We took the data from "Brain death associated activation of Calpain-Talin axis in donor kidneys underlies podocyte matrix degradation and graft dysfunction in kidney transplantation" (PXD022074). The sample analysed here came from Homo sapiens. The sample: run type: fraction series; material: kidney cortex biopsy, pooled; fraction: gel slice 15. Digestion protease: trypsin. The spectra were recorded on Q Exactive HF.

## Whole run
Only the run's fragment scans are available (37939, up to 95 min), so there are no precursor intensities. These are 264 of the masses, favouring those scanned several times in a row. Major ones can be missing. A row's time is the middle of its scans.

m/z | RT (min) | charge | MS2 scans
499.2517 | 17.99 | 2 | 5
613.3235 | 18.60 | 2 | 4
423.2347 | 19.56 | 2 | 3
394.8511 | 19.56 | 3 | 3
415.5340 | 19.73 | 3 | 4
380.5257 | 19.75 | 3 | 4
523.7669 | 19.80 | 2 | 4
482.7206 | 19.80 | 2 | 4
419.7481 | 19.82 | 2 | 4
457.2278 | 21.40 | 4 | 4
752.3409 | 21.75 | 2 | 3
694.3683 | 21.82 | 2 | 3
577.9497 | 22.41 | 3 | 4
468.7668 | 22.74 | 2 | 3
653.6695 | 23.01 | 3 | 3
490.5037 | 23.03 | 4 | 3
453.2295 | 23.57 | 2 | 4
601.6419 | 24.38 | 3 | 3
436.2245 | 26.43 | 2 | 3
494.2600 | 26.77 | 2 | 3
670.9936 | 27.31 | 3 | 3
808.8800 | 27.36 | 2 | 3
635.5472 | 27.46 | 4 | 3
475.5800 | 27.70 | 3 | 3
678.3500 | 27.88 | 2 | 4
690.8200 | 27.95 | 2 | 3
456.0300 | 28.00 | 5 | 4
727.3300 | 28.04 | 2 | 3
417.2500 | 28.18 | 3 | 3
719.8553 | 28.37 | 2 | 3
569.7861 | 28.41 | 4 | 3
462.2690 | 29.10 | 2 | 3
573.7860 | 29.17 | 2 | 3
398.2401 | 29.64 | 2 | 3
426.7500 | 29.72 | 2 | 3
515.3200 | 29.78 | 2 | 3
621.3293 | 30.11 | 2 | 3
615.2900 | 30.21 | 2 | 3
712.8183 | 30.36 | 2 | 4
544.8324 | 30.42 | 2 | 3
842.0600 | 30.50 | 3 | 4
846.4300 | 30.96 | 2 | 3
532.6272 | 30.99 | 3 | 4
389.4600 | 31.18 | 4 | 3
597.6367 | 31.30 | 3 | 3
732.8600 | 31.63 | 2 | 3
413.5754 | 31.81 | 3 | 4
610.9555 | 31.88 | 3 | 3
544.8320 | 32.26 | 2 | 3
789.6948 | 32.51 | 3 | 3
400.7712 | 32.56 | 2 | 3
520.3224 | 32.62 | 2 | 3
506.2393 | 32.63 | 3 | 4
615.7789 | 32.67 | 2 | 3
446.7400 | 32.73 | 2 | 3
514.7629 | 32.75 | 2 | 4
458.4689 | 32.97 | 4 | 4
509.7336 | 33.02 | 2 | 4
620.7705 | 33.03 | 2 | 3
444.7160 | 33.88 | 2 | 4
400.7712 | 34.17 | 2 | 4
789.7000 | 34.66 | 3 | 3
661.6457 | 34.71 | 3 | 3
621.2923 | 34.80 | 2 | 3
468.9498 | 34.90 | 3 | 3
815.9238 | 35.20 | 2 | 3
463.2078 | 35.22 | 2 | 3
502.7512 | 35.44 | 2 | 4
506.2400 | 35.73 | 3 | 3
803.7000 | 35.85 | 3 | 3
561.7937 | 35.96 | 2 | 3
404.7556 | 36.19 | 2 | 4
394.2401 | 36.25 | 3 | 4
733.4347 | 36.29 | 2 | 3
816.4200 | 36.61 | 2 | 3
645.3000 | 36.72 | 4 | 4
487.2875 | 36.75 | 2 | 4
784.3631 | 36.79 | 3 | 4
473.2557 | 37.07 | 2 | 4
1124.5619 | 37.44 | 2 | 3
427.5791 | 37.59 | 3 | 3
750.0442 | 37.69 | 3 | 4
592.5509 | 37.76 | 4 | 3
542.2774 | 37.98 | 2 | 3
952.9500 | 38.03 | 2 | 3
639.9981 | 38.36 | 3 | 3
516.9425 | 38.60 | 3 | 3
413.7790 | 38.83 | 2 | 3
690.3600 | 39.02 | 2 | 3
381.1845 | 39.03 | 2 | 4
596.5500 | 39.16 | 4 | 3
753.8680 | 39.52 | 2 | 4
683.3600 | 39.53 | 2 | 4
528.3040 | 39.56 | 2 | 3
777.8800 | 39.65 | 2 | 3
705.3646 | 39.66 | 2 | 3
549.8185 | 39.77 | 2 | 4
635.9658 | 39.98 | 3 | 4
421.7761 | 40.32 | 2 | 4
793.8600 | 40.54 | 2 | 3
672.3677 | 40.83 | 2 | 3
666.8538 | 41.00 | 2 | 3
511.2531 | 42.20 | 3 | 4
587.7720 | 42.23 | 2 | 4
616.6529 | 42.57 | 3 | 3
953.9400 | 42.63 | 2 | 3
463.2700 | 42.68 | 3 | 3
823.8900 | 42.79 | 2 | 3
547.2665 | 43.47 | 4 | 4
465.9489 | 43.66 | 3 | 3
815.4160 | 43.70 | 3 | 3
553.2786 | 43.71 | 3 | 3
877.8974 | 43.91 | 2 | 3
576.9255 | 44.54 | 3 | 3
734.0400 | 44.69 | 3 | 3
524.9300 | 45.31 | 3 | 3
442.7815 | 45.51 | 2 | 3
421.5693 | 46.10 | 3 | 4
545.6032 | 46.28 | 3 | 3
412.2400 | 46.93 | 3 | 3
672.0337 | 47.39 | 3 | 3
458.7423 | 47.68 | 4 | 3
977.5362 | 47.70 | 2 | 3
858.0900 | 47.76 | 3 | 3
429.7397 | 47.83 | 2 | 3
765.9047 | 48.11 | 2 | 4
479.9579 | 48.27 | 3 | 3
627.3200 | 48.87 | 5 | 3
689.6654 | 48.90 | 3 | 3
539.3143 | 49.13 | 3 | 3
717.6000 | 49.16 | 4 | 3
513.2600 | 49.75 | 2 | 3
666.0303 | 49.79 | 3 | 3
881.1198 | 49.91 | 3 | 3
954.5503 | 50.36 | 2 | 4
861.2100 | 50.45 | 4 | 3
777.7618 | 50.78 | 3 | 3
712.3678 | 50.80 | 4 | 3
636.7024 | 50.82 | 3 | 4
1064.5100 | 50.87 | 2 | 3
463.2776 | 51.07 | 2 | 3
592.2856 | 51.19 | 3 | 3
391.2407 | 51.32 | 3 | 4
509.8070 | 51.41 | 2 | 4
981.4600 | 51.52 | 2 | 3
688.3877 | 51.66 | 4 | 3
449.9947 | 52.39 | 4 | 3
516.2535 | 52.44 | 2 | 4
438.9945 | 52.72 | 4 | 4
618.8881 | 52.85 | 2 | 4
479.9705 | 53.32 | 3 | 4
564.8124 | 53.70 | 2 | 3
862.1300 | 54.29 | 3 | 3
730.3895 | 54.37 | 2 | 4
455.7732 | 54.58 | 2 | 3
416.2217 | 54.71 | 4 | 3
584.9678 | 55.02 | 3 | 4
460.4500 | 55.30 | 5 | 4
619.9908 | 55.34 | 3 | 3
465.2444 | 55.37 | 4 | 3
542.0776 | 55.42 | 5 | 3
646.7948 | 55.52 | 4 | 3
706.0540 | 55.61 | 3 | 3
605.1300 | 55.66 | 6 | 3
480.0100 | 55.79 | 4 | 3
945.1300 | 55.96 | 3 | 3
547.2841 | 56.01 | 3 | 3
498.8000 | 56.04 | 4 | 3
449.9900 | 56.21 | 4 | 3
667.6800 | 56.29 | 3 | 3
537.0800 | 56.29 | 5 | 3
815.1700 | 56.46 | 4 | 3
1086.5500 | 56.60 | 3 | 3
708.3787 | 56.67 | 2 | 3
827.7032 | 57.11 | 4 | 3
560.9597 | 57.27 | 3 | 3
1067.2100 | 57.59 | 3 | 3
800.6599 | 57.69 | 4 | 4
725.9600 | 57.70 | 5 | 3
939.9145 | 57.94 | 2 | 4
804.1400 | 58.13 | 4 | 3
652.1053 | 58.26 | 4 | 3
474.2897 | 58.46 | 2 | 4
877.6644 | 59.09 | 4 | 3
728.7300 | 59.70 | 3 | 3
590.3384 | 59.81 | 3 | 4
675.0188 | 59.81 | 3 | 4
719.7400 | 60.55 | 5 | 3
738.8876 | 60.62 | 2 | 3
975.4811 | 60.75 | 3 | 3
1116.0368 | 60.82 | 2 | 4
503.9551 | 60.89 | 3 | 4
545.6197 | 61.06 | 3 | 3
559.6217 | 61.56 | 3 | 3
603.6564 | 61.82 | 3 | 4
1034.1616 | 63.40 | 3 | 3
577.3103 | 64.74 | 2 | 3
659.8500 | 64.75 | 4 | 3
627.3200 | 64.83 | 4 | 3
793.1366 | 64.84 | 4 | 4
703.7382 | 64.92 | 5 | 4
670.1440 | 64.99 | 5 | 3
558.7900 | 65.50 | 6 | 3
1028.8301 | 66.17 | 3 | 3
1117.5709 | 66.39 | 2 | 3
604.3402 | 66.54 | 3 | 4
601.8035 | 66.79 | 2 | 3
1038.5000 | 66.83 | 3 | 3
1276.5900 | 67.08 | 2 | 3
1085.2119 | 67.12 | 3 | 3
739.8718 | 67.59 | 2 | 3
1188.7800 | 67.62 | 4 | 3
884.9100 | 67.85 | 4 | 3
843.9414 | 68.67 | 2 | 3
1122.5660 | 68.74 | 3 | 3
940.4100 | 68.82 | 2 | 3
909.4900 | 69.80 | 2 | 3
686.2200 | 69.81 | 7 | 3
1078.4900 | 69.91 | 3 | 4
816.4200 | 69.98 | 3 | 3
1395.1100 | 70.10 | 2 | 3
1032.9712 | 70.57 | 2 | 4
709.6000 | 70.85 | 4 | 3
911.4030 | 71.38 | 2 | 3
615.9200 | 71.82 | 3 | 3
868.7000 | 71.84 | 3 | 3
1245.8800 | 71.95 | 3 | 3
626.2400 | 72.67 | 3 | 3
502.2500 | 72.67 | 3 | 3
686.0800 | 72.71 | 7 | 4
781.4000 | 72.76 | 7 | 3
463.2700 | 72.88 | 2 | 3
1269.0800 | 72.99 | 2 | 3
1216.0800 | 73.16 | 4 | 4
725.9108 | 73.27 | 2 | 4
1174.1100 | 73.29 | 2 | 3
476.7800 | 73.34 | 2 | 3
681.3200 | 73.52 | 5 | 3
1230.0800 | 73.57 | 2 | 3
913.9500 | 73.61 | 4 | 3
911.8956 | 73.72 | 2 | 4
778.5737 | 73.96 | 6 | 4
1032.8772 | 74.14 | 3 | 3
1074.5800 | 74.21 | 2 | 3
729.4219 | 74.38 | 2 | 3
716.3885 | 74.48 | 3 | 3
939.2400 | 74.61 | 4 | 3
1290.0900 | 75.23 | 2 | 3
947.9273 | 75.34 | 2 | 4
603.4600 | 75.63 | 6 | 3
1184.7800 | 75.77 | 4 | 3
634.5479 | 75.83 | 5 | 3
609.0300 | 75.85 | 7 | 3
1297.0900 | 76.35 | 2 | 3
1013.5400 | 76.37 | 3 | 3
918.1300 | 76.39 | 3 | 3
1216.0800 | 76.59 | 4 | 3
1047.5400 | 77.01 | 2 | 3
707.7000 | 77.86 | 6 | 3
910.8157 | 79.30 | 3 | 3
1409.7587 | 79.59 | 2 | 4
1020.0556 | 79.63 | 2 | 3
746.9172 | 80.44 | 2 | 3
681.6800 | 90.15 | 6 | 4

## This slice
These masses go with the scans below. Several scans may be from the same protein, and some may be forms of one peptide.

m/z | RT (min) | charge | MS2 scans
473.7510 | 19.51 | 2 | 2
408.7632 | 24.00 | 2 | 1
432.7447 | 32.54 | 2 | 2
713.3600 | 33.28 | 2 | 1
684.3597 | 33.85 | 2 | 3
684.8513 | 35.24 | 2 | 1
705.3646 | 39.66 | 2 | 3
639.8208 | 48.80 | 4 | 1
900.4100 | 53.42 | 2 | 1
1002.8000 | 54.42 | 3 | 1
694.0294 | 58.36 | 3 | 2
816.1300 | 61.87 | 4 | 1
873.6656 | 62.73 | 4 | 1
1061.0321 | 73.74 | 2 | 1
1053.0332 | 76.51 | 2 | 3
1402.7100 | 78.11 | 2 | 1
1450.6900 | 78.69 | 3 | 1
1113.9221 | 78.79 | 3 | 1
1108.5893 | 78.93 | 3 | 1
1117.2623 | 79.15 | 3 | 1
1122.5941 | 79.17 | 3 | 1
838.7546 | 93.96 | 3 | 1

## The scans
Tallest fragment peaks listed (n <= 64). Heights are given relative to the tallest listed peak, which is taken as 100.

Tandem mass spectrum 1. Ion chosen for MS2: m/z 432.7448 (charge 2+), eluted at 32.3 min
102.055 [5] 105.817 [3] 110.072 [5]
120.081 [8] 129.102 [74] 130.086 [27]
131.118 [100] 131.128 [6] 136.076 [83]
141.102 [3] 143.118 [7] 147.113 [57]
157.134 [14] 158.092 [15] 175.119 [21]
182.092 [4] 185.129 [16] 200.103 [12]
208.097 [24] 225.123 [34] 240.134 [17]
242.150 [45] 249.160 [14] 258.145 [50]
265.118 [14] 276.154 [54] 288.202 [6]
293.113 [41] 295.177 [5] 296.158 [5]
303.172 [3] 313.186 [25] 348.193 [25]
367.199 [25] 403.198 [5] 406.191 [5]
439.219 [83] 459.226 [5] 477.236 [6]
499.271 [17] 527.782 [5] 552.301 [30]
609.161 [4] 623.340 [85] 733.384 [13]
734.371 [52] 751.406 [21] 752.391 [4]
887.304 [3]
Matches: {"LQALYEK": 0.99}
From: L-2-hydroxyglutarate dehydrogenase, mitochondrial (L2HGDH, Q9H9P8)
Fragment matches: E immonium (102.055), y1-H2O (129.102), y1-NH3 (130.086), Y immonium (136.076), y1 (147.113), int AL-CO (157.134), int AL (185.129), int QA (200.103), b2-NH3 (225.123), b2 (242.150), y2-H2O (258.145), int YE-CO (265.118), y2 (276.154), int YE (293.113), b3-H2O (295.177), b3-NH3 (296.158), y5-H2O++ (303.172), b3 (313.186), int ALY (348.193), y6-H2O++ (367.199), y3 (439.219), int ALYE (477.236), y4 (552.301), y5 (623.340), y6-H2O (733.384), y6-NH3 (734.371), y6 (751.406)

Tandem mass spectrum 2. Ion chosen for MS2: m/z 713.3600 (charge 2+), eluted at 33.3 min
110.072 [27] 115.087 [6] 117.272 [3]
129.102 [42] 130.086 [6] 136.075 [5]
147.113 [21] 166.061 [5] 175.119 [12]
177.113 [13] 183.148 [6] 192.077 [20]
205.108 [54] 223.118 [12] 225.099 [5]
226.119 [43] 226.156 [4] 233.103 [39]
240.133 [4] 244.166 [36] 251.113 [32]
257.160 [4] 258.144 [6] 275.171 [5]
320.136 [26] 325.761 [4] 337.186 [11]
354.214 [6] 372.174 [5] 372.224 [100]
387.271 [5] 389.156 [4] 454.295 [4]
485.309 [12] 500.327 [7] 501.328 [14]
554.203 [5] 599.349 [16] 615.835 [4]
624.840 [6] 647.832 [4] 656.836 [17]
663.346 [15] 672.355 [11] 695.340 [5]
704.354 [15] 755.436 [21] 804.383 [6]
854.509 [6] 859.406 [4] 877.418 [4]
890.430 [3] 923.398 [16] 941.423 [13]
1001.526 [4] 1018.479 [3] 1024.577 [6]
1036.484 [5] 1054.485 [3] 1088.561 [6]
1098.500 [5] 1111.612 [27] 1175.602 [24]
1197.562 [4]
Matches: {"(ac)-AHSSM(ox)VGVNLPQK": 0.90}
From: Phosphoglycerate kinase 1 (PGK1, P00558)
Fragment matches: H immonium (110.072), y1-H2O (129.102), y1-NH3 (130.086), y1 (147.113), a2 (223.118), int HS (225.099), int PQ (226.119), b2-H2O (233.103), b2 (251.113), y2-H2O (257.160), y2-NH3 (258.144), y2 (275.171), b3-H2O (320.136), y3-H2O (354.214), y3 (372.224), y4 (485.309), b5-H2O (554.203), y5 (599.349), y12-CH4SO++ (624.840), y12-H2O++ (647.832), y12++ (656.836), prec-H2O++ (704.354), y7 (755.436), y8 (854.509), b9-CH4SO (877.418), b9-H2O (923.398), b9 (941.423), y9 (1001.526), y10-CH4SO (1024.577), b10-H2O (1036.484), b10 (1054.485), y10 (1088.561), y11-CH4SO (1111.612), y11 (1175.602)

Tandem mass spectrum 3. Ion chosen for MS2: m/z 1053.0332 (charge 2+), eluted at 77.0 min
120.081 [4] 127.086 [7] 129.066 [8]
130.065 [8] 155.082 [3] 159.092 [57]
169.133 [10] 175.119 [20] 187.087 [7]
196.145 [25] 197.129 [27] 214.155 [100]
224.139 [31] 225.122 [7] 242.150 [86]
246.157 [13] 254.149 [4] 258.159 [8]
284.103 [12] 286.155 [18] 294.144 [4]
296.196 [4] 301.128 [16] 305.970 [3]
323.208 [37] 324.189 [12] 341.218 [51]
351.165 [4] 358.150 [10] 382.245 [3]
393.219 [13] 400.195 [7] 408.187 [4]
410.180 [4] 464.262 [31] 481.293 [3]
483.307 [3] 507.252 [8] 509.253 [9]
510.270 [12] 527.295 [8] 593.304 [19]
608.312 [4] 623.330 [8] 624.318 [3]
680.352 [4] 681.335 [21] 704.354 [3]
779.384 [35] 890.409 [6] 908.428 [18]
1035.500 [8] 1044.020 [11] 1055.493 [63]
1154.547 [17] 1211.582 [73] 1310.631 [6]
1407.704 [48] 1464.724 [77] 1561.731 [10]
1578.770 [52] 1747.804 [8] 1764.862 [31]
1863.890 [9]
Matches: {"QIVWNGPVGVFEWEAFAR": 0.99}
From: Phosphoglycerate kinase 1 (PGK1, P00558)
Fragment matches: F immonium (120.081), int GP-CO (127.086), int GP (155.082), W immonium (159.092), int PV-CO (169.133), y1 (175.119), int PV (197.129), a2 (214.155), b2-H2O (224.139), b2-NH3 (225.122), b2 (242.150), y2 (246.157), int GPV (254.149), int VW-CO (258.159), int VW (286.155), int WN (301.128), b3-H2O (323.208), b3-NH3 (324.189), b3 (341.218), int WNG (358.150), y3 (393.219), int VWN (400.195), y4 (464.262), b4-NH3 (510.270), b4 (527.295), y5 (593.304), b5-H2O (623.330), b5-NH3 (624.318), b6-H2O (680.352), b6-NH3 (681.335), y12++ (704.354), y6 (779.384), y7-H2O (890.409), y7 (908.428), prec-H2O++ (1044.020), y8 (1055.493), y10 (1211.582), y12 (1407.704), y13 (1464.724), y14-NH3 (1561.731), y14 (1578.770), y15-NH3 (1747.804), y15 (1764.862)

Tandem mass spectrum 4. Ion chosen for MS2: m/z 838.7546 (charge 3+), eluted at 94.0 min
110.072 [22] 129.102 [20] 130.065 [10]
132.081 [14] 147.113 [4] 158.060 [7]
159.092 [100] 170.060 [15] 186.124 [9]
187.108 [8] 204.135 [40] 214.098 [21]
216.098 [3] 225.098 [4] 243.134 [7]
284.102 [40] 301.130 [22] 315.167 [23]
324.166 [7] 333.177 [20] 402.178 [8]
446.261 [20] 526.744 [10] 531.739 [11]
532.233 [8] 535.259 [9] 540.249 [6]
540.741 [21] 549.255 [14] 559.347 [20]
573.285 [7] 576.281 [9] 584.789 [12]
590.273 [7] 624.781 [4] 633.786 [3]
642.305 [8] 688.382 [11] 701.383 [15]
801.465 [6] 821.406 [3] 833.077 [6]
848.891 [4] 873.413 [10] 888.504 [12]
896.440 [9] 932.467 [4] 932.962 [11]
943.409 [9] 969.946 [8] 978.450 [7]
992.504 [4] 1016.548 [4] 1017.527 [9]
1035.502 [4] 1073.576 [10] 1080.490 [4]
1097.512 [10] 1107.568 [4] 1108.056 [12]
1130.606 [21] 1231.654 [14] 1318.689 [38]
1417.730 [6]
Matches: {"WNTEDKVSHVSTGGGASLELLEGK": 0.99}
From: Phosphoglycerate kinase 1 (PGK1, P00558) (or a close relative)
Fragment matches: H immonium (110.072), y1-H2O (129.102), y1 (147.113), W immonium (159.092), y2-H2O (186.124), y2-NH3 (187.108), y2 (204.135), int NT (216.098), int SH (225.098), int LE (243.134), b2-NH3 (284.102), b2 (301.130), y3-H2O (315.167), int VSH (324.166), y3 (333.177), b3 (402.178), y4 (446.261), b9-H2O++ (540.249), b9-NH3++ (540.741), b9++ (549.255), y5 (559.347), b10-NH3++ (590.273), b11-NH3++ (633.786), b11++ (642.305), y6 (688.382), y7 (801.465), prec-NH3+++ (833.077), b7 (873.413), y8 (888.504), b8-NH3 (943.409), b19-NH3++ (969.946), b19++ (978.450), y11 (1073.576), b9 (1097.512), y22++ (1107.568), y12 (1130.606), y13 (1231.654), y14 (1318.689)

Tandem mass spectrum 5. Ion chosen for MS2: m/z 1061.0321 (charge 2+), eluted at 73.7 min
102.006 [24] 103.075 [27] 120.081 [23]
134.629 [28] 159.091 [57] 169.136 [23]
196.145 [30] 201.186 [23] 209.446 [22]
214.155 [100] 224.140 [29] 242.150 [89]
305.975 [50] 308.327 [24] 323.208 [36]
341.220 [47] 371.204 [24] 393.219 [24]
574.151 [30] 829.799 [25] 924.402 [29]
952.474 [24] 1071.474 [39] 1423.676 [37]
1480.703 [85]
Matches: {"QIVWNGPVGVFEW(ox)EAFAR": 0.35}
From: Phosphoglycerate kinase 1 (PGK1, P00558), if the peptide is right
Fragment matches: F immonium (120.081), W immonium (159.091), a2 (214.155), b2-H2O (224.140), b2 (242.150), b3-H2O (323.208), b3 (341.220), y3 (393.219), y7 (924.402), y8 (1071.474), y12 (1423.676), y13 (1480.703)

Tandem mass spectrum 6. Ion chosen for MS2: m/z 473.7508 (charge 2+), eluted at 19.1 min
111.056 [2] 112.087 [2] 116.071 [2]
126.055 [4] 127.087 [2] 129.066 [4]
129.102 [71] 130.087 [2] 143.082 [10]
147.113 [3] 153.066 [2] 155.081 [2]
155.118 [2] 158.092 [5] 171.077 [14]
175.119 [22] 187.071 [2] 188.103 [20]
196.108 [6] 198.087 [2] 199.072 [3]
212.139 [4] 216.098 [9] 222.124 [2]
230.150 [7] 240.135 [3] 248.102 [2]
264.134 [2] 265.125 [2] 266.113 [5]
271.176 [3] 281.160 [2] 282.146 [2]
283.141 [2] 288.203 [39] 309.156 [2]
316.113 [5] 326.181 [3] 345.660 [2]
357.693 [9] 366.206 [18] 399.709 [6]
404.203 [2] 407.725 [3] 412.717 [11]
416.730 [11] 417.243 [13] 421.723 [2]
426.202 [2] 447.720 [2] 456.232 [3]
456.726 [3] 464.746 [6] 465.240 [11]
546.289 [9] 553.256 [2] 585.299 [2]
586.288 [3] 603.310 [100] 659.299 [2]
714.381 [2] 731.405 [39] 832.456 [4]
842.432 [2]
Matches: {"NTKGEEIR": 0.99}
From: L-2-hydroxyglutarate dehydrogenase, mitochondrial (L2HGDH, Q9H9P8)
Fragment matches: R-NH3 immonium (112.087), y1-NH3 (158.092), y1 (175.119), int GE (187.071), a2 (188.103), b2-H2O (198.087), b2-NH3 (199.072), int TK-H2O (212.139), b2 (216.098), int TK (230.150), y2-NH3 (271.176), y2 (288.203), int GEE (316.113), b3-H2O (326.181), y6-NH3++ (357.693), y6++ (366.206), y7-H2O++ (407.725), y7++ (416.730), y3 (417.243), prec-H2O++ (464.746), prec-NH3++ (465.240), y4 (546.289), y5-H2O (585.299), y5-NH3 (586.288), y5 (603.310), b6 (659.299), y6-NH3 (714.381), y6 (731.405), y7 (832.456)

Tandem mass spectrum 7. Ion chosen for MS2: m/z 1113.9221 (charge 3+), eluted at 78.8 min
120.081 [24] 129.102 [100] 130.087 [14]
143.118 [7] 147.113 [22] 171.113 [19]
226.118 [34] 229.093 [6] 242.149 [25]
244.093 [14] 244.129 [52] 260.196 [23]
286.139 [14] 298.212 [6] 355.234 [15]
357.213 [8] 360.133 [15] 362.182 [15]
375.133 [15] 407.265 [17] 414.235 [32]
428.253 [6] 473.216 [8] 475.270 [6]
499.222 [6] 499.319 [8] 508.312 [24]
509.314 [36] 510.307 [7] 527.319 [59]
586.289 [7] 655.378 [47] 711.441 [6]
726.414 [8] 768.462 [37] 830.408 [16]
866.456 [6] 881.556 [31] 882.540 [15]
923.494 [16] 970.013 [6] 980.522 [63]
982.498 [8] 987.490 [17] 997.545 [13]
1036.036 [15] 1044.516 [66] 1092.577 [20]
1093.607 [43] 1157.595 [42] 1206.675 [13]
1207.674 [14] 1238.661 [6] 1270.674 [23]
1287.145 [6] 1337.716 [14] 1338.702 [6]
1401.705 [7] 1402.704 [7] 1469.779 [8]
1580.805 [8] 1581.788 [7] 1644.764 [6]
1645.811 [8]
Matches: {"VADKIQLINNMLDKVNEMIIGGGM(ox)AFTFLK": 0.99}
From: Phosphoglycerate kinase 1 (PGK1, P00558)
Fragment matches: F immonium (120.081), y1-H2O (129.102), y1-NH3 (130.087), a2 (143.118), y1 (147.113), b2 (171.113), int NN (229.093), int IQ (242.149), int NE (244.093), int DK (244.129), y2 (260.196), b3 (286.139), int IQL (355.234), int DKI (357.213), int NNM (360.133), int NEM (375.133), y3 (407.265), b4 (414.235), int ADKI (428.253), int INNM (473.216), a5 (499.319), y4 (508.312), b5-H2O (509.314), b5 (527.319), b6 (655.378), y6 (726.414), b7 (768.462), b8 (881.556), y9-CH4SO (923.494), b17++ (970.013), y10-CH4SO (980.522), y9 (987.490), y10 (1044.516), y11-CH4SO (1093.607), y11 (1157.595), y12 (1270.674), y13 (1401.705), y13 13C (1402.704), y15-CH4SO (1580.805)

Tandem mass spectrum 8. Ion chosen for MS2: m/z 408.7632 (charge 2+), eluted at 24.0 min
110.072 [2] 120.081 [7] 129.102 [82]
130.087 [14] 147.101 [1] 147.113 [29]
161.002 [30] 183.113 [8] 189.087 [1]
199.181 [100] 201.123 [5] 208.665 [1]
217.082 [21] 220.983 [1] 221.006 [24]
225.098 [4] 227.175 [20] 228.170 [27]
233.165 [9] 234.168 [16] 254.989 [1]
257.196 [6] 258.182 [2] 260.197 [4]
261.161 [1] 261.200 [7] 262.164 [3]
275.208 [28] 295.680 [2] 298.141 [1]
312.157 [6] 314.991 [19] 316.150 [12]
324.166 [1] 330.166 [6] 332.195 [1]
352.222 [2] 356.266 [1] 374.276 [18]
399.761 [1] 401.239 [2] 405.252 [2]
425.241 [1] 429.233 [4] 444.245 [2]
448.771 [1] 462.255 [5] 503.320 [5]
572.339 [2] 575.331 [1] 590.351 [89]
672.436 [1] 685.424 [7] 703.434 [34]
Matches: {"LLSEVKK": 0.95}
From: Alpha-centractin (ACTR1A, P61163) (or a close relative)
Fragment matches: y1-H2O (129.102), y1-NH3 (130.087), y1 (147.113), int LS-H2O (183.113), int SE-CO (189.087), a2 (199.181), int LS (201.123), int SE (217.082), b2 (227.175), int VK (228.170), y2-H2O (257.196), y2-NH3 (258.182), y2 (275.208), y5++ (295.680), int SEV-H2O (298.141), int LSE-H2O (312.157), int SEV (316.150), int LSE (330.166), y6++ (352.222), y3-H2O (356.266), y3 (374.276), prec-H2O++ (399.761), b4-H2O (425.241), int LSEV (429.233), int SEVK (444.245), y4 (503.320), y5-H2O (572.339), y5 (590.351), y6-H2O (685.424), y6 (703.434)

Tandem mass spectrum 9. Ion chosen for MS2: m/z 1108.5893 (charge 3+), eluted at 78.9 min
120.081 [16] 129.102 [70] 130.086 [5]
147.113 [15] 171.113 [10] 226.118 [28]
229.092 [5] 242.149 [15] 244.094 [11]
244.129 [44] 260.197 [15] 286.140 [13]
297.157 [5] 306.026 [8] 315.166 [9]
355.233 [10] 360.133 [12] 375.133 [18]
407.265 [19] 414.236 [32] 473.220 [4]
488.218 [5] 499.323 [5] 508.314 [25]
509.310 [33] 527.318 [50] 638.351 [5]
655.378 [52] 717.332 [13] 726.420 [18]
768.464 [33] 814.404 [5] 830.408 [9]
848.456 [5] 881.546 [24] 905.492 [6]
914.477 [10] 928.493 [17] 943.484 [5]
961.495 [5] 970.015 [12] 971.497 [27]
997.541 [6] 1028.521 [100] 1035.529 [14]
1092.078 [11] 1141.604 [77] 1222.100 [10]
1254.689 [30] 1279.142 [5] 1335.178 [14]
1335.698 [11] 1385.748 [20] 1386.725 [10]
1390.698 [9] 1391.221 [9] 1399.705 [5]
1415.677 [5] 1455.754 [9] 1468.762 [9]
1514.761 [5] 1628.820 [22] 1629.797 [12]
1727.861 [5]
Compared with scan 7, this peptide measures about 16.00 Da lighter. The peaks in common include that scan's b7, b8, b17++, y1, y2, y3, y4 and y6. Shifted by that mass: scan 7's y9 to 971.497, y10 to 1028.521, y11 to 1141.604, y12 to 1254.689.
Matches: {"VADKIQLINNMLDKVNEMIIGGGMAFTFLK": 0.99}
From: Phosphoglycerate kinase 1 (PGK1, P00558)
Fragment matches: F immonium (120.081), y1-H2O (129.102), y1-NH3 (130.086), y1 (147.113), b2 (171.113), int NN (229.092), int IQ (242.149), int NE (244.094), int DK (244.129), y2 (260.197), b3 (286.140), int ADK (315.166), int IQL (355.233), int NNM (360.133), int NEM (375.133), y3 (407.265), b4 (414.236), int INNM (473.220), int NEMI (488.218), a5 (499.323), y4 (508.314), b5-H2O (509.310), b5 (527.318), b6-NH3 (638.351), b6 (655.378), y6 (726.420), b7 (768.464), b8 (881.546), b16++ (905.492), y8 (914.477), y17++ (928.493), b17-NH3++ (961.495), b17++ (970.015), y9 (971.497), y10 (1028.521), b18++ (1035.529), b19++ (1092.078), y11 (1141.604), y22++ (1222.100), y12 (1254.689), b25++ (1335.178), y13 (1385.748), y25-NH3++ (1390.698), b26-H2O++ (1399.705), y26++ (1455.754), b13 (1468.762), y14 (1514.761), y15 (1628.820), y16 (1727.861)

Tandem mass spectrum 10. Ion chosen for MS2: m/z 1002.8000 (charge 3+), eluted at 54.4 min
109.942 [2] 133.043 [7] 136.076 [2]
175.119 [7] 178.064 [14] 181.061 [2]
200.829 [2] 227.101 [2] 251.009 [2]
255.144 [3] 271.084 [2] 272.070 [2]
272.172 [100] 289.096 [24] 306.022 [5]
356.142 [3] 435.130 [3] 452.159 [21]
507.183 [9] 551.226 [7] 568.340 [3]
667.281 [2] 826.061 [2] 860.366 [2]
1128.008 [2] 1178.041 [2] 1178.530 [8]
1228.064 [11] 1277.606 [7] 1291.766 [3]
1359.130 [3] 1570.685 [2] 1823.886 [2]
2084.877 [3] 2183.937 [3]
Matches: {"C(cam)QYVVTC(cam)AGLYSDRISELSGC(cam)TPDPR at M+2": 0.60}
From: L-2-hydroxyglutarate dehydrogenase, mitochondrial (L2HGDH, Q9H9P8), if the peptide is right
Fragment matches: a1 (133.043), Y immonium (136.076), y1 (175.119), y2-NH3 (255.144), b2-H2O (271.084), b2-NH3 (272.070), y2 (272.172), b2 (289.096), b3-NH3 (435.130), b3 (452.159), b4 (551.226), y21++ (1178.041)

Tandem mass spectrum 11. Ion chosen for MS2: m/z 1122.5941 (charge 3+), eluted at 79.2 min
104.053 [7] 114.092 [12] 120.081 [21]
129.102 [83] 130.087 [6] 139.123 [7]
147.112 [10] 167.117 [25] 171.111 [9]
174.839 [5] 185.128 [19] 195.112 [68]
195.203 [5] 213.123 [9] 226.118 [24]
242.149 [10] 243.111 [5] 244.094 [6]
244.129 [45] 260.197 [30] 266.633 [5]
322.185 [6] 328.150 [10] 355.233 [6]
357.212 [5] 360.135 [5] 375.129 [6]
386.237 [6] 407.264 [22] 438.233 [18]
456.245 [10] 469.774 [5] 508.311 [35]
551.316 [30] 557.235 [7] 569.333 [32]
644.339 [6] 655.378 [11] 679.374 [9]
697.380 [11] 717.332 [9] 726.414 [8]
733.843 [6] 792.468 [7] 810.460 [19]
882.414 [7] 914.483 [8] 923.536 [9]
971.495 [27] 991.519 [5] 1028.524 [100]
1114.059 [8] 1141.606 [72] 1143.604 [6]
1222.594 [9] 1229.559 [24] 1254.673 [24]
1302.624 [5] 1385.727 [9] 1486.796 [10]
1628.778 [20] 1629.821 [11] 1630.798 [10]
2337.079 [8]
Against scan 9, this peptide measures about 42.01 Da heavier. Recurring here: that scan's y4, y6, y8, y9, y10, y11, y12 and y13. Shifted by that mass: scan 9's b2 to 213.123, b3 to 328.150, b4 to 456.245, b5 to 569.333, b6 to 697.380.
Matches: {"(ac)-VADKIQLINNMLDKVNEMIIGGGMAFTFLK": 0.80}
From: Phosphoglycerate kinase 1 (PGK1, P00558), if the peptide is right
Fragment matches: M immonium (104.053), a1 (114.092), F immonium (120.081), y1-H2O (129.102), y1-NH3 (130.087), y1 (147.112), int IG (171.111), a2 (185.128), b2-H2O (195.112), b2 (213.123), int IQ (242.149), int NE (244.094), int DK (244.129), y2 (260.197), b3 (328.150), int IQL (355.233), int DKI (357.212), int NNM (360.135), int NEM (375.129), y3 (407.264), b4-H2O (438.233), b4 (456.245), y4 (508.311), b5-H2O (551.316), b5 (569.333), y5 (655.378), b6-H2O (679.374), b6 (697.380), y6 (726.414), b7-H2O (792.468), b7 (810.460), y8 (914.483), y9 (971.495), y10 (1028.524), y11 (1141.606), y12 (1254.673), y13 (1385.727)

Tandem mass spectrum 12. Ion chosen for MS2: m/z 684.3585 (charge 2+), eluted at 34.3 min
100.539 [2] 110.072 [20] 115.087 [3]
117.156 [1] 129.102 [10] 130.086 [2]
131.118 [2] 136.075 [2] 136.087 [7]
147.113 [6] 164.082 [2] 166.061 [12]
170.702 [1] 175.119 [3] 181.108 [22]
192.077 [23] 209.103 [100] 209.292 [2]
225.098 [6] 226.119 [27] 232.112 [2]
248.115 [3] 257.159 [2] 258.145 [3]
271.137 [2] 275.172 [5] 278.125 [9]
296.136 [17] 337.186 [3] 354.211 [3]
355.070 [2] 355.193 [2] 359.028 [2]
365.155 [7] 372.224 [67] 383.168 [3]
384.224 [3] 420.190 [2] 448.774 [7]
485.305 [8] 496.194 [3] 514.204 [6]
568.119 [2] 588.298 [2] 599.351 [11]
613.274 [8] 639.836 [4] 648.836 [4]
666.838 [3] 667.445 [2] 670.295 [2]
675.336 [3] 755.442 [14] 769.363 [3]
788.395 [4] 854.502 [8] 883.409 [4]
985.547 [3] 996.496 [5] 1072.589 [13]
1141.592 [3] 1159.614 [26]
Relative to scan 2, the neutral mass is about 58.00 Da lighter. The peaks in common include scan 2's y1, y2, y3, y4, y5, y7 and y8. Moved by the same mass: scan 2's b9 to 883.409, b10 to 996.496.
Matches: {"AHSSMVGVNLPQK": 0.99}
From: Phosphoglycerate kinase 1 (PGK1, P00558)
Fragment matches: H immonium (110.072), y1-H2O (129.102), y1-NH3 (130.086), y1 (147.113), a2 (181.108), b2 (209.103), int HS (225.098), int PQ (226.119), y2-H2O (257.159), y2-NH3 (258.145), y2 (275.172), b3-H2O (278.125), b3 (296.136), y3-H2O (354.211), y3-NH3 (355.193), b4-H2O (365.155), y3 (372.224), b4 (383.168), int GVNL (384.224), y4 (485.305), b5-H2O (496.194), b5 (514.204), y5 (599.351), b6 (613.274), y12-H2O++ (639.836), y12++ (648.836), b7 (670.295), y7 (755.442), b8 (769.363), y8 (854.502), b9 (883.409), y9 (985.547), b10 (996.496), y10 (1072.589), y11-H2O (1141.592), y11 (1159.614)

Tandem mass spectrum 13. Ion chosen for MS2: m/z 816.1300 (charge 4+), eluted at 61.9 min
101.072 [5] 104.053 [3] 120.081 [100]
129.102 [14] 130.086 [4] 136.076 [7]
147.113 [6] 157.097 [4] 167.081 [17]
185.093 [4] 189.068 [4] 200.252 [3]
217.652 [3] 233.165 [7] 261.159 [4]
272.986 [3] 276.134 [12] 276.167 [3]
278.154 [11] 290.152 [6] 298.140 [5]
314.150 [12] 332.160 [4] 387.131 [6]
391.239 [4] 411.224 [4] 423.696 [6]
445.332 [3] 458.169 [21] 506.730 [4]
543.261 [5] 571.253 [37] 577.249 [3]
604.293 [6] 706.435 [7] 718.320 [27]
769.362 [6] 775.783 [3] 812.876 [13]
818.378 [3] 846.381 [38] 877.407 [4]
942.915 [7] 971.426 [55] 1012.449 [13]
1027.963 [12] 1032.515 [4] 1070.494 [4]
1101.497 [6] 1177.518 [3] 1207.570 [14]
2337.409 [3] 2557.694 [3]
Matches: {"C(cam)PETLFQPSFIGMESAGIH(cam)ETTYNSIM(ox)K": 0.25, "C(cam)PETLFQPSFIGMESAGIHE(cam)TTYNSIM(ox)K": 0.10}
From: Actin, aortic smooth muscle (ACTA2, P62736) (or a close relative), if the peptide is right
Fragment matches (first sequence): M immonium (104.053), F immonium (120.081), y1-H2O (129.102), y1-NH3 (130.086), Y immonium (136.076), y1 (147.113), int GM (189.068), int LF (261.159), y2-H2O (276.134), b3 (387.131), y13++ (769.362), y14++ (812.876), y15++ (877.407), y16++ (942.915), y17++ (971.426), y18++ (1027.963), y19++ (1101.497)

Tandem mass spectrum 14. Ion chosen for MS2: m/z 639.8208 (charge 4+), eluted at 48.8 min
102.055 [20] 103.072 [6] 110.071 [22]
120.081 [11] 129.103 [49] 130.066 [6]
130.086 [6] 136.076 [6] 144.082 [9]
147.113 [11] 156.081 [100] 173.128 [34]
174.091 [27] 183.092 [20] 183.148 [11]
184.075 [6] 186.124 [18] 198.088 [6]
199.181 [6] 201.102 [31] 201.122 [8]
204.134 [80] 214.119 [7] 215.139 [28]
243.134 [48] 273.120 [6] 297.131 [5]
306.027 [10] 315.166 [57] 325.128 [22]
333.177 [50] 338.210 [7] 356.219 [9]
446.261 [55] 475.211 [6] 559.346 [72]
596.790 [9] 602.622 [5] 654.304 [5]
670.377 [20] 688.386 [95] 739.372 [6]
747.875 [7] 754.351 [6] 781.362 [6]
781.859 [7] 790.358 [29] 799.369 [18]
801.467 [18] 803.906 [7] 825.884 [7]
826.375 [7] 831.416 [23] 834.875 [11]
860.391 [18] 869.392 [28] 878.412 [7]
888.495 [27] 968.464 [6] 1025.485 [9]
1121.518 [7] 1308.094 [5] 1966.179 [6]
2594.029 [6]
Matches: {"(ac)-WNTEDKVSHVSTGGGASLELLEGK": 0.40}
From: Phosphoglycerate kinase 1 (PGK1, P00558) (or a close relative), if the peptide is right
Fragment matches: E immonium (102.055), H immonium (110.071), y1-H2O (129.103), y1-NH3 (130.086), y1 (147.113), int SL-CO (173.128), y2-H2O (186.124), a1 (201.102), int SL (201.122), y2 (204.134), int LE-CO (215.139), int LE (243.134), int TGGG (273.120), y3-H2O (315.166), b2-H2O (325.128), y3 (333.177), int LEL-H2O (338.210), int LEL (356.219), y4 (446.261), y5 (559.346), b11-H2O++ (654.304), y6-H2O (670.377), y6 (688.386), b15-H2O++ (790.358), b15++ (799.369), y7 (801.467), b16-H2O++ (825.884), b16-NH3++ (826.375), b16++ (834.875), b17-H2O++ (869.392), b17++ (878.412), y8 (888.495)

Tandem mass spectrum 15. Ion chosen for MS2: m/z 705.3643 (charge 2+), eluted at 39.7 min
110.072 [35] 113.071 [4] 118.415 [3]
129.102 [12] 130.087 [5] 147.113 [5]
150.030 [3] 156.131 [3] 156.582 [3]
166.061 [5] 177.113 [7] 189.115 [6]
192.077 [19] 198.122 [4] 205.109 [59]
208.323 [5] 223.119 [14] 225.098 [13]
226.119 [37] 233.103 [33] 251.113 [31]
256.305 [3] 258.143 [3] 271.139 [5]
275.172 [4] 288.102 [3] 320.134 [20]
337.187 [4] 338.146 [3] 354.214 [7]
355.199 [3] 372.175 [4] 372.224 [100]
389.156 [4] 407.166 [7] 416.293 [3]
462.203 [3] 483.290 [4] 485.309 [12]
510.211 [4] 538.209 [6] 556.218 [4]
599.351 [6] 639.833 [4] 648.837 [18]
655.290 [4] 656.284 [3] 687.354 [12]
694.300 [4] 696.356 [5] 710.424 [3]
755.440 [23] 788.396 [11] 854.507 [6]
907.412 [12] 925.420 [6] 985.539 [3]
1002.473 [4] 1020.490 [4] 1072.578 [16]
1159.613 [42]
Relative to scan 2, the neutral mass is about 15.99 Da lighter. Recurring here: that scan's b2, y1, y2, y3, y4, y5, y7 and y8. Moved by the same mass, divided by the ion's charge: that scan's b9 to 925.420, y10 to 1072.578, y11 to 1159.613, y12++ to 648.837.
Matches: {"(ac)-AHSSMVGVNLPQK": 0.90}
From: Phosphoglycerate kinase 1 (PGK1, P00558)
Fragment matches: H immonium (110.072), y1-H2O (129.102), y1-NH3 (130.087), y1 (147.113), int PQ-CO (198.122), a2 (223.119), int HS (225.098), int PQ (226.119), b2-H2O (233.103), b2 (251.113), y2-NH3 (258.143), int GVN (271.139), y2 (275.172), b3-H2O (320.134), b3 (338.146), y3-H2O (354.214), y3-NH3 (355.199), y3 (372.224), b4-H2O (407.166), y4 (485.309), b5-H2O (538.209), b5 (556.218), y5 (599.351), y12-H2O++ (639.833), y12++ (648.837), b6 (655.290), b7-H2O (694.300), prec-H2O++ (696.356), y7 (755.440), y8 (854.507), b9-H2O (907.412), b9 (925.420), b10-H2O (1020.490), y10 (1072.578), y11 (1159.613)

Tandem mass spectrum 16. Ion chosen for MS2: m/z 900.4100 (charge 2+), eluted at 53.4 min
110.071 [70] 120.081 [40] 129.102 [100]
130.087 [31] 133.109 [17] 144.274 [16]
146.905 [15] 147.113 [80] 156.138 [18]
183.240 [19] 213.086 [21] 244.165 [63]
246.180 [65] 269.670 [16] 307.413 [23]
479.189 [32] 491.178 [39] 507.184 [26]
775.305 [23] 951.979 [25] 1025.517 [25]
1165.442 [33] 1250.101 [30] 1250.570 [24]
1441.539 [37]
Matches: {"(+26)-EGYDFHSSSEFEIVK": 0.90}
From: Alpha-centractin (ACTR1A, P61163)
Fragment matches: H immonium (110.071), F immonium (120.081), y1-H2O (129.102), y1-NH3 (130.087), y1 (147.113), b2 (213.086), y2 (246.180), b4 (491.178), b6 (775.305), y9 (1025.517), b10 (1165.442), b12 (1441.539)

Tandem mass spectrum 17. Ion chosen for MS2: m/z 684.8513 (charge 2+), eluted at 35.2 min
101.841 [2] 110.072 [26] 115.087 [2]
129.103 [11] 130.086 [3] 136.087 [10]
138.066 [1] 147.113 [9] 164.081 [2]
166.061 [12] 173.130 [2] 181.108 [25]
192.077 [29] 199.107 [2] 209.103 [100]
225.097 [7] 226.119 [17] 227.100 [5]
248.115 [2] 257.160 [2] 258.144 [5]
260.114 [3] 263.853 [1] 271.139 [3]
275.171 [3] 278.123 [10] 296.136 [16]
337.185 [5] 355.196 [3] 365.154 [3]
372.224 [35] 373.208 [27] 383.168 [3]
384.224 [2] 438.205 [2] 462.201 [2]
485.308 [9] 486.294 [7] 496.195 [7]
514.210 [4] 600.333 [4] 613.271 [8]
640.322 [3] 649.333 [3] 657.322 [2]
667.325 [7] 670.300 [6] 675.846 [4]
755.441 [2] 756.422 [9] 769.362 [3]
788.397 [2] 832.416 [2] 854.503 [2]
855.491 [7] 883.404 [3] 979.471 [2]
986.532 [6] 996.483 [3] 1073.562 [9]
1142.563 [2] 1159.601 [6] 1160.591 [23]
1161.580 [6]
Against scan 12, this peptide measures about 0.99 Da heavier. Recurring here: scan 12's b5, b6, b7, b8, y1, y2, y3 and y4. Moved by the same mass: that scan's y5 to 600.333, y7 to 756.422, y8 to 855.491, y9 to 986.532, y10 to 1073.562.
Matches: {"AHSSMVGVN(deam)LPQK": 0.65, "AHSSMVGVNLPQ(deam)K": 0.20}
From: Phosphoglycerate kinase 1 (PGK1, P00558), if the peptide is right
Fragment matches (first sequence): H immonium (110.072), y1-H2O (129.103), y1-NH3 (130.086), y1 (147.113), a2 (181.108), b2 (209.103), int HS (225.097), int PQ (226.119), y2-H2O (257.160), y2-NH3 (258.144), y2 (275.171), b3-H2O (278.123), b3 (296.136), y3-NH3 (355.196), b4-H2O (365.154), y3 (372.224), b4 (383.168), y4 (485.308), b5-H2O (496.195), b5 (514.210), y5 (600.333), b6 (613.271), y12-H2O++ (640.322), y12++ (649.333), b7 (670.300), prec-H2O++ (675.846), y7 (756.422), b8 (769.362), y8 (855.491), b10-H2O (979.471), y9 (986.532), y10 (1073.562), y11 (1160.591)

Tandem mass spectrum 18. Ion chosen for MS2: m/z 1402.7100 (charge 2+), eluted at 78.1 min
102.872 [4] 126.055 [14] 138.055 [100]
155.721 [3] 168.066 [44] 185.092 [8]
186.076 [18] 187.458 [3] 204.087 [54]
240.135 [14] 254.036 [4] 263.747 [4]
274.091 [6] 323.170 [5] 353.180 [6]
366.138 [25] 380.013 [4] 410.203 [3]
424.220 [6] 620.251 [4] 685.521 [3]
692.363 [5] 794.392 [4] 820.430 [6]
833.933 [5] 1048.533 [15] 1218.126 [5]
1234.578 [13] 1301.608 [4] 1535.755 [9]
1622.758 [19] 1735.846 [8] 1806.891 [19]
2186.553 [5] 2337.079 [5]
Matches: {"NAPSPAATSSIAISGMIADEVQQRFEL at M+1": 0.85}
From: L-2-hydroxyglutarate dehydrogenase, mitochondrial (L2HGDH, Q9H9P8)
Fragment matches: y5 (692.363), y6 (820.430), y8 (1048.533), y10 (1234.578), y13 (1535.755), y14 (1622.758), y15 (1735.846), y16 (1806.891)

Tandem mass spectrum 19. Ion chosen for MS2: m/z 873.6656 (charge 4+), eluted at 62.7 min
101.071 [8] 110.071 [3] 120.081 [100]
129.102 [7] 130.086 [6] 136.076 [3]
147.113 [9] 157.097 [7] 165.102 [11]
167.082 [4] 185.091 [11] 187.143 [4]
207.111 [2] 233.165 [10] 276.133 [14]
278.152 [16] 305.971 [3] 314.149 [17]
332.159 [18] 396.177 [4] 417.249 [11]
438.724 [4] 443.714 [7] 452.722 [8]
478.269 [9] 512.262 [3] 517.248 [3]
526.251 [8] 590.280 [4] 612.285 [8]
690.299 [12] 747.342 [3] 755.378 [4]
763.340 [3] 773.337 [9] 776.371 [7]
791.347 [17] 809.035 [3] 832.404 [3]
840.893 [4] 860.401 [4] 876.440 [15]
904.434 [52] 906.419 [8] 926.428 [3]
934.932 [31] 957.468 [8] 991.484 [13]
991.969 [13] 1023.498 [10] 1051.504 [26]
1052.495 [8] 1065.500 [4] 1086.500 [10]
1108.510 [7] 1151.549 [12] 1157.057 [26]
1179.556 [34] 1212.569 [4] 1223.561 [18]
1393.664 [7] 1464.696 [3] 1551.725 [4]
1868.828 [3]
Matches: {"FRC(cam)PETLFQPSFIGMESAGIHETTYNSIMK": 0.99}
From: Actin, aortic smooth muscle (ACTA2, P62736) (or a close relative)
Fragment matches: Q immonium (101.071), H immonium (110.071), F immonium (120.081), y1-H2O (129.102), y1-NH3 (130.086), Y immonium (136.076), y1 (147.113), int PS-CO (157.097), int PS-H2O (167.082), int PS (185.091), int FQ (276.133), y2 (278.152), int PSF-H2O (314.149), int PSF (332.159), b6++ (396.177), b7-H2O++ (443.714), b7++ (452.722), y4 (478.269), b8-H2O++ (517.248), b8++ (526.251), b9++ (590.280), y10++ (612.285), b5 (690.299), b12-NH3++ (747.342), y6 (755.378), b6-H2O (773.337), y14++ (776.371), b6 (791.347), b14-NH3++ (832.404), y15++ (840.893), a7 (876.440), b7 (904.434), b15++ (906.419), y17-NH3++ (926.428), y17++ (934.932), y8 (957.468), y18++ (991.484), a8 (1023.498), b8 (1051.504), y9 (1086.500), y20++ (1108.510), y21++ (1157.057), b9 (1179.556), y22-NH3++ (1212.569), y10 (1223.561), y12 (1393.664), y13 (1464.696), y14 (1551.725), y17 (1868.828)

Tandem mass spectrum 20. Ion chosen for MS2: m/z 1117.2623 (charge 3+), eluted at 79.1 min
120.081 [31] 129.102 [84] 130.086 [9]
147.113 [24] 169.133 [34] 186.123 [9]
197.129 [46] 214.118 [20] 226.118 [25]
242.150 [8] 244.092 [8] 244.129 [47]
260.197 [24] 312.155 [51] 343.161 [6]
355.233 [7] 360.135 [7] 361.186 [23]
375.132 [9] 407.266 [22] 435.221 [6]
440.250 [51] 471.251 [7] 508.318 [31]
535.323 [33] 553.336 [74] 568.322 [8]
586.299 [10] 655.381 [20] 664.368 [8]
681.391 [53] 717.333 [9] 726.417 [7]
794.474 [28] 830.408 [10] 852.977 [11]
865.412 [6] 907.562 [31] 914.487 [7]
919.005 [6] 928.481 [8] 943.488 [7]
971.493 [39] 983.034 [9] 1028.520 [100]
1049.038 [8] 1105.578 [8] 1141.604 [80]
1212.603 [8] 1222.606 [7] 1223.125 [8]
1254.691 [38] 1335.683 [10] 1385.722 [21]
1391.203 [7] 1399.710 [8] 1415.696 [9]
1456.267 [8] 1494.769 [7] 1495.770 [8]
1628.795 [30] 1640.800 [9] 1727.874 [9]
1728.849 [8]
Against scan 9, this peptide measures about 26.02 Da heavier. Recurring here: that scan's y9, y10, y11, y12, y13, y15, y16 and y17++. Moved by the same mass: scan 9's b2 to 197.129, b3 to 312.155, b4 to 440.250, b5 to 553.336, b6 to 681.391.
Matches: {"(+26)-VADKIQLINNMLDKVNEMIIGGGMAFTFLK": 0.90}
From: Phosphoglycerate kinase 1 (PGK1, P00558)
Fragment matches: F immonium (120.081), y1-H2O (129.102), y1-NH3 (130.086), y1 (147.113), a2 (169.133), int VN-CO (186.123), b2 (197.129), int VN (214.118), int IQ (242.150), int NE (244.092), int DK (244.129), y2 (260.197), b3 (312.155), int VNE (343.161), int IQL (355.233), int NNM (360.135), int NEM (375.132), y3 (407.266), b4 (440.250), y4 (508.318), b5-H2O (535.323), b5 (553.336), b10++ (568.322), y5 (655.381), b6-NH3 (664.368), b6 (681.391), y6 (726.417), b7 (794.474), b15-NH3++ (852.977), b8 (907.562), y8 (914.487), y17++ (928.481), y9 (971.493), b17++ (983.034), y10 (1028.520), y11 (1141.604), y12 (1254.691), y13 (1385.722), y15 (1628.795), y16 (1727.874)

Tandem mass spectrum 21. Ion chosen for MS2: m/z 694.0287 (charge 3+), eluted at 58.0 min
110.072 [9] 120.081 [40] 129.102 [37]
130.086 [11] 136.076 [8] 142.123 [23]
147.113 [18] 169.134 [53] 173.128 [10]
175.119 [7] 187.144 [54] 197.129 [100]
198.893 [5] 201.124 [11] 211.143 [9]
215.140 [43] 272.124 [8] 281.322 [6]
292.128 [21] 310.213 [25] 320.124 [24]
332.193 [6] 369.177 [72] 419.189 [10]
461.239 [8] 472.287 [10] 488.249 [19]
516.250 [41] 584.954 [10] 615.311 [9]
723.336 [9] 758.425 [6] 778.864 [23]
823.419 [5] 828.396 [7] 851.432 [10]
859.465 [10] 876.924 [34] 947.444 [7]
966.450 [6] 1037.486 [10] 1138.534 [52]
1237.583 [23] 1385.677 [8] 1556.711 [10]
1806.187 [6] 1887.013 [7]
Matches: {"ITLPVD(cam)FVTADKFDENAK": 0.75}
From: Phosphoglycerate kinase 1 (PGK1, P00558), if the peptide is right
Fragment matches: F immonium (120.081), y1-H2O (129.102), y1-NH3 (130.086), y1 (147.113), a2 (187.144), b2-H2O (197.129), y2-NH3 (201.124), int LP (211.143), b2 (215.140), int VD(cam) (272.124), int D(cam)F-CO (292.128), b3-H2O (310.213), int D(cam)F (320.124), y3 (332.193), int PVD(cam) (369.177), int VD(cam)F (419.189), y4 (461.239), y15+++ (584.954), int PVD(cam)FV (615.311), y6 (723.336), y13++ (778.864), y14++ (828.396), y7 (851.432), y15++ (876.924), y8 (966.450), y9 (1037.486), y10 (1138.534), y11 (1237.583), y13 (1556.711)

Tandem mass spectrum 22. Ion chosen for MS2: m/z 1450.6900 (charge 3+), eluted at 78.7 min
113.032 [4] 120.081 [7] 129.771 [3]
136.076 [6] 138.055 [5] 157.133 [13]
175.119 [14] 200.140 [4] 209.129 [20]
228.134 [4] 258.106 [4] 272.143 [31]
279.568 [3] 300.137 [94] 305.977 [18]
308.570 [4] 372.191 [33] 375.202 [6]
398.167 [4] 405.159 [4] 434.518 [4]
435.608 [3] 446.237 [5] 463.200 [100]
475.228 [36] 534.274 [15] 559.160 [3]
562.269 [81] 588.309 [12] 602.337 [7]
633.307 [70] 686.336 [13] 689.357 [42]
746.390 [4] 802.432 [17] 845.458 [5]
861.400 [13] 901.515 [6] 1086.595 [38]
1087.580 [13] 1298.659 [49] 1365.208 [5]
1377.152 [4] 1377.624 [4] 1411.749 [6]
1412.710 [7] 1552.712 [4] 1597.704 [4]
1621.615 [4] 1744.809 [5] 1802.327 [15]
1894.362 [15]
Matches: {"(+26)-LC(cam)YVALDFENEM(ox)ATAASSSSLEKSYELPDGQVITIGNER": 0.40}
From: Actin, aortic smooth muscle (ACTA2, P62736) (or a close relative), if the peptide is right
Fragment matches: F immonium (120.081), Y immonium (136.076), y1 (175.119), int QV-CO (200.140), int QV (228.134), a2 (272.143), b2 (300.137), int PDGQ (398.167), b3 (463.200), y4 (475.228), a4 (534.274), b4 (562.269), y5 (588.309), b5 (633.307), y6 (689.357), b6 (746.390), y7 (802.432), y8 (901.515), y10 (1086.595), y12 (1298.659), y13 (1411.749)

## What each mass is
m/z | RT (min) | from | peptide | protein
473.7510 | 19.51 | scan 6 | NTKGEEIR | L2HGDH
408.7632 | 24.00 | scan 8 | LLSEVKK | ACTR1A (or a close relative)
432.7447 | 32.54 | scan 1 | LQALYEK | L2HGDH
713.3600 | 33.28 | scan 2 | (ac)-AHSSM(ox)VGVNLPQK | PGK1
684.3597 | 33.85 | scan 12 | AHSSMVGVNLPQK | PGK1
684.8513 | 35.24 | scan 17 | AHSSMVGVN(deam)LPQK (uncertain) | PGK1, if the peptide is right
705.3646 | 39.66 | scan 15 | (ac)-AHSSMVGVNLPQK | PGK1
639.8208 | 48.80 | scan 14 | (ac)-WNTEDKVSHVSTGGGASLELLEGK (only a guess) | PGK1 (or a close relative), if the peptide is right
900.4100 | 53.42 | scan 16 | (+26)-EGYDFHSSSEFEIVK | ACTR1A
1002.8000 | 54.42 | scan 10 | C(cam)QYVVTC(cam)AGLYSDRISELSGC(cam)TPDPR at M+2 (uncertain) | L2HGDH, if the peptide is right
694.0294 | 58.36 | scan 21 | ITLPVD(cam)FVTADKFDENAK (uncertain) | PGK1, if the peptide is right
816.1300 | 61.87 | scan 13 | C(cam)PETLFQPSFIGMESAGIH(cam)ETTYNSIM(ox)K (only a guess) | ACTA2 (or a close relative), if the peptide is right
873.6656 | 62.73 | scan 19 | FRC(cam)PETLFQPSFIGMESAGIHETTYNSIMK | ACTA2 (or a close relative)
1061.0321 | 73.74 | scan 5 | QIVWNGPVGVFEW(ox)EAFAR (only a guess) | PGK1, if the peptide is right
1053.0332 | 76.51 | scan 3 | QIVWNGPVGVFEWEAFAR | PGK1
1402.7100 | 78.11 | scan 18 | NAPSPAATSSIAISGMIADEVQQRFEL at M+1 | L2HGDH
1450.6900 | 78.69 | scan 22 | (+26)-LC(cam)YVALDFENEM(ox)ATAASSSSLEKSYELPDGQVITIGNER (only a guess) | ACTA2 (or a close relative), if the peptide is right
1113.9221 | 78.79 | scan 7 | VADKIQLINNMLDKVNEMIIGGGM(ox)AFTFLK | PGK1
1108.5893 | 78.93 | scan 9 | VADKIQLINNMLDKVNEMIIGGGMAFTFLK | PGK1
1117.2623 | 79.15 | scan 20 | (+26)-VADKIQLINNMLDKVNEMIIGGGMAFTFLK | PGK1
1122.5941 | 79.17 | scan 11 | (ac)-VADKIQLINNMLDKVNEMIIGGGMAFTFLK (uncertain) | PGK1, if the peptide is right
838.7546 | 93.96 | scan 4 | WNTEDKVSHVSTGGGASLELLEGK | PGK1 (or a close relative)

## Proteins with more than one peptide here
- Scans 1, 6 and 18: 3 peptides of L-2-hydroxyglutarate dehydrogenase, mitochondrial (L2HGDH, Q9H9P8). These scans cover residues 149-155, 244-251 and 437-463 of its 463 residues. Scan 10 may belong here too.
- Scans 2, 3, 4, 7, 9, 12, 15 and 20: 4 peptides of Phosphoglycerate kinase 1 (PGK1, P00558). These scans cover residues 172-184, 217-246, 333-350 and 383-406 of its 417 residues. 1 of the peptides could also come from a close relative. Scans 5, 11, 14, 17 and 21 may belong here too.
- Scans 8 and 16: 2 peptides of Alpha-centractin (ACTR1A, P61163). These scans cover residues 201-215 and 314-320 of its 376 residues. 1 of the peptides could also come from a close relative.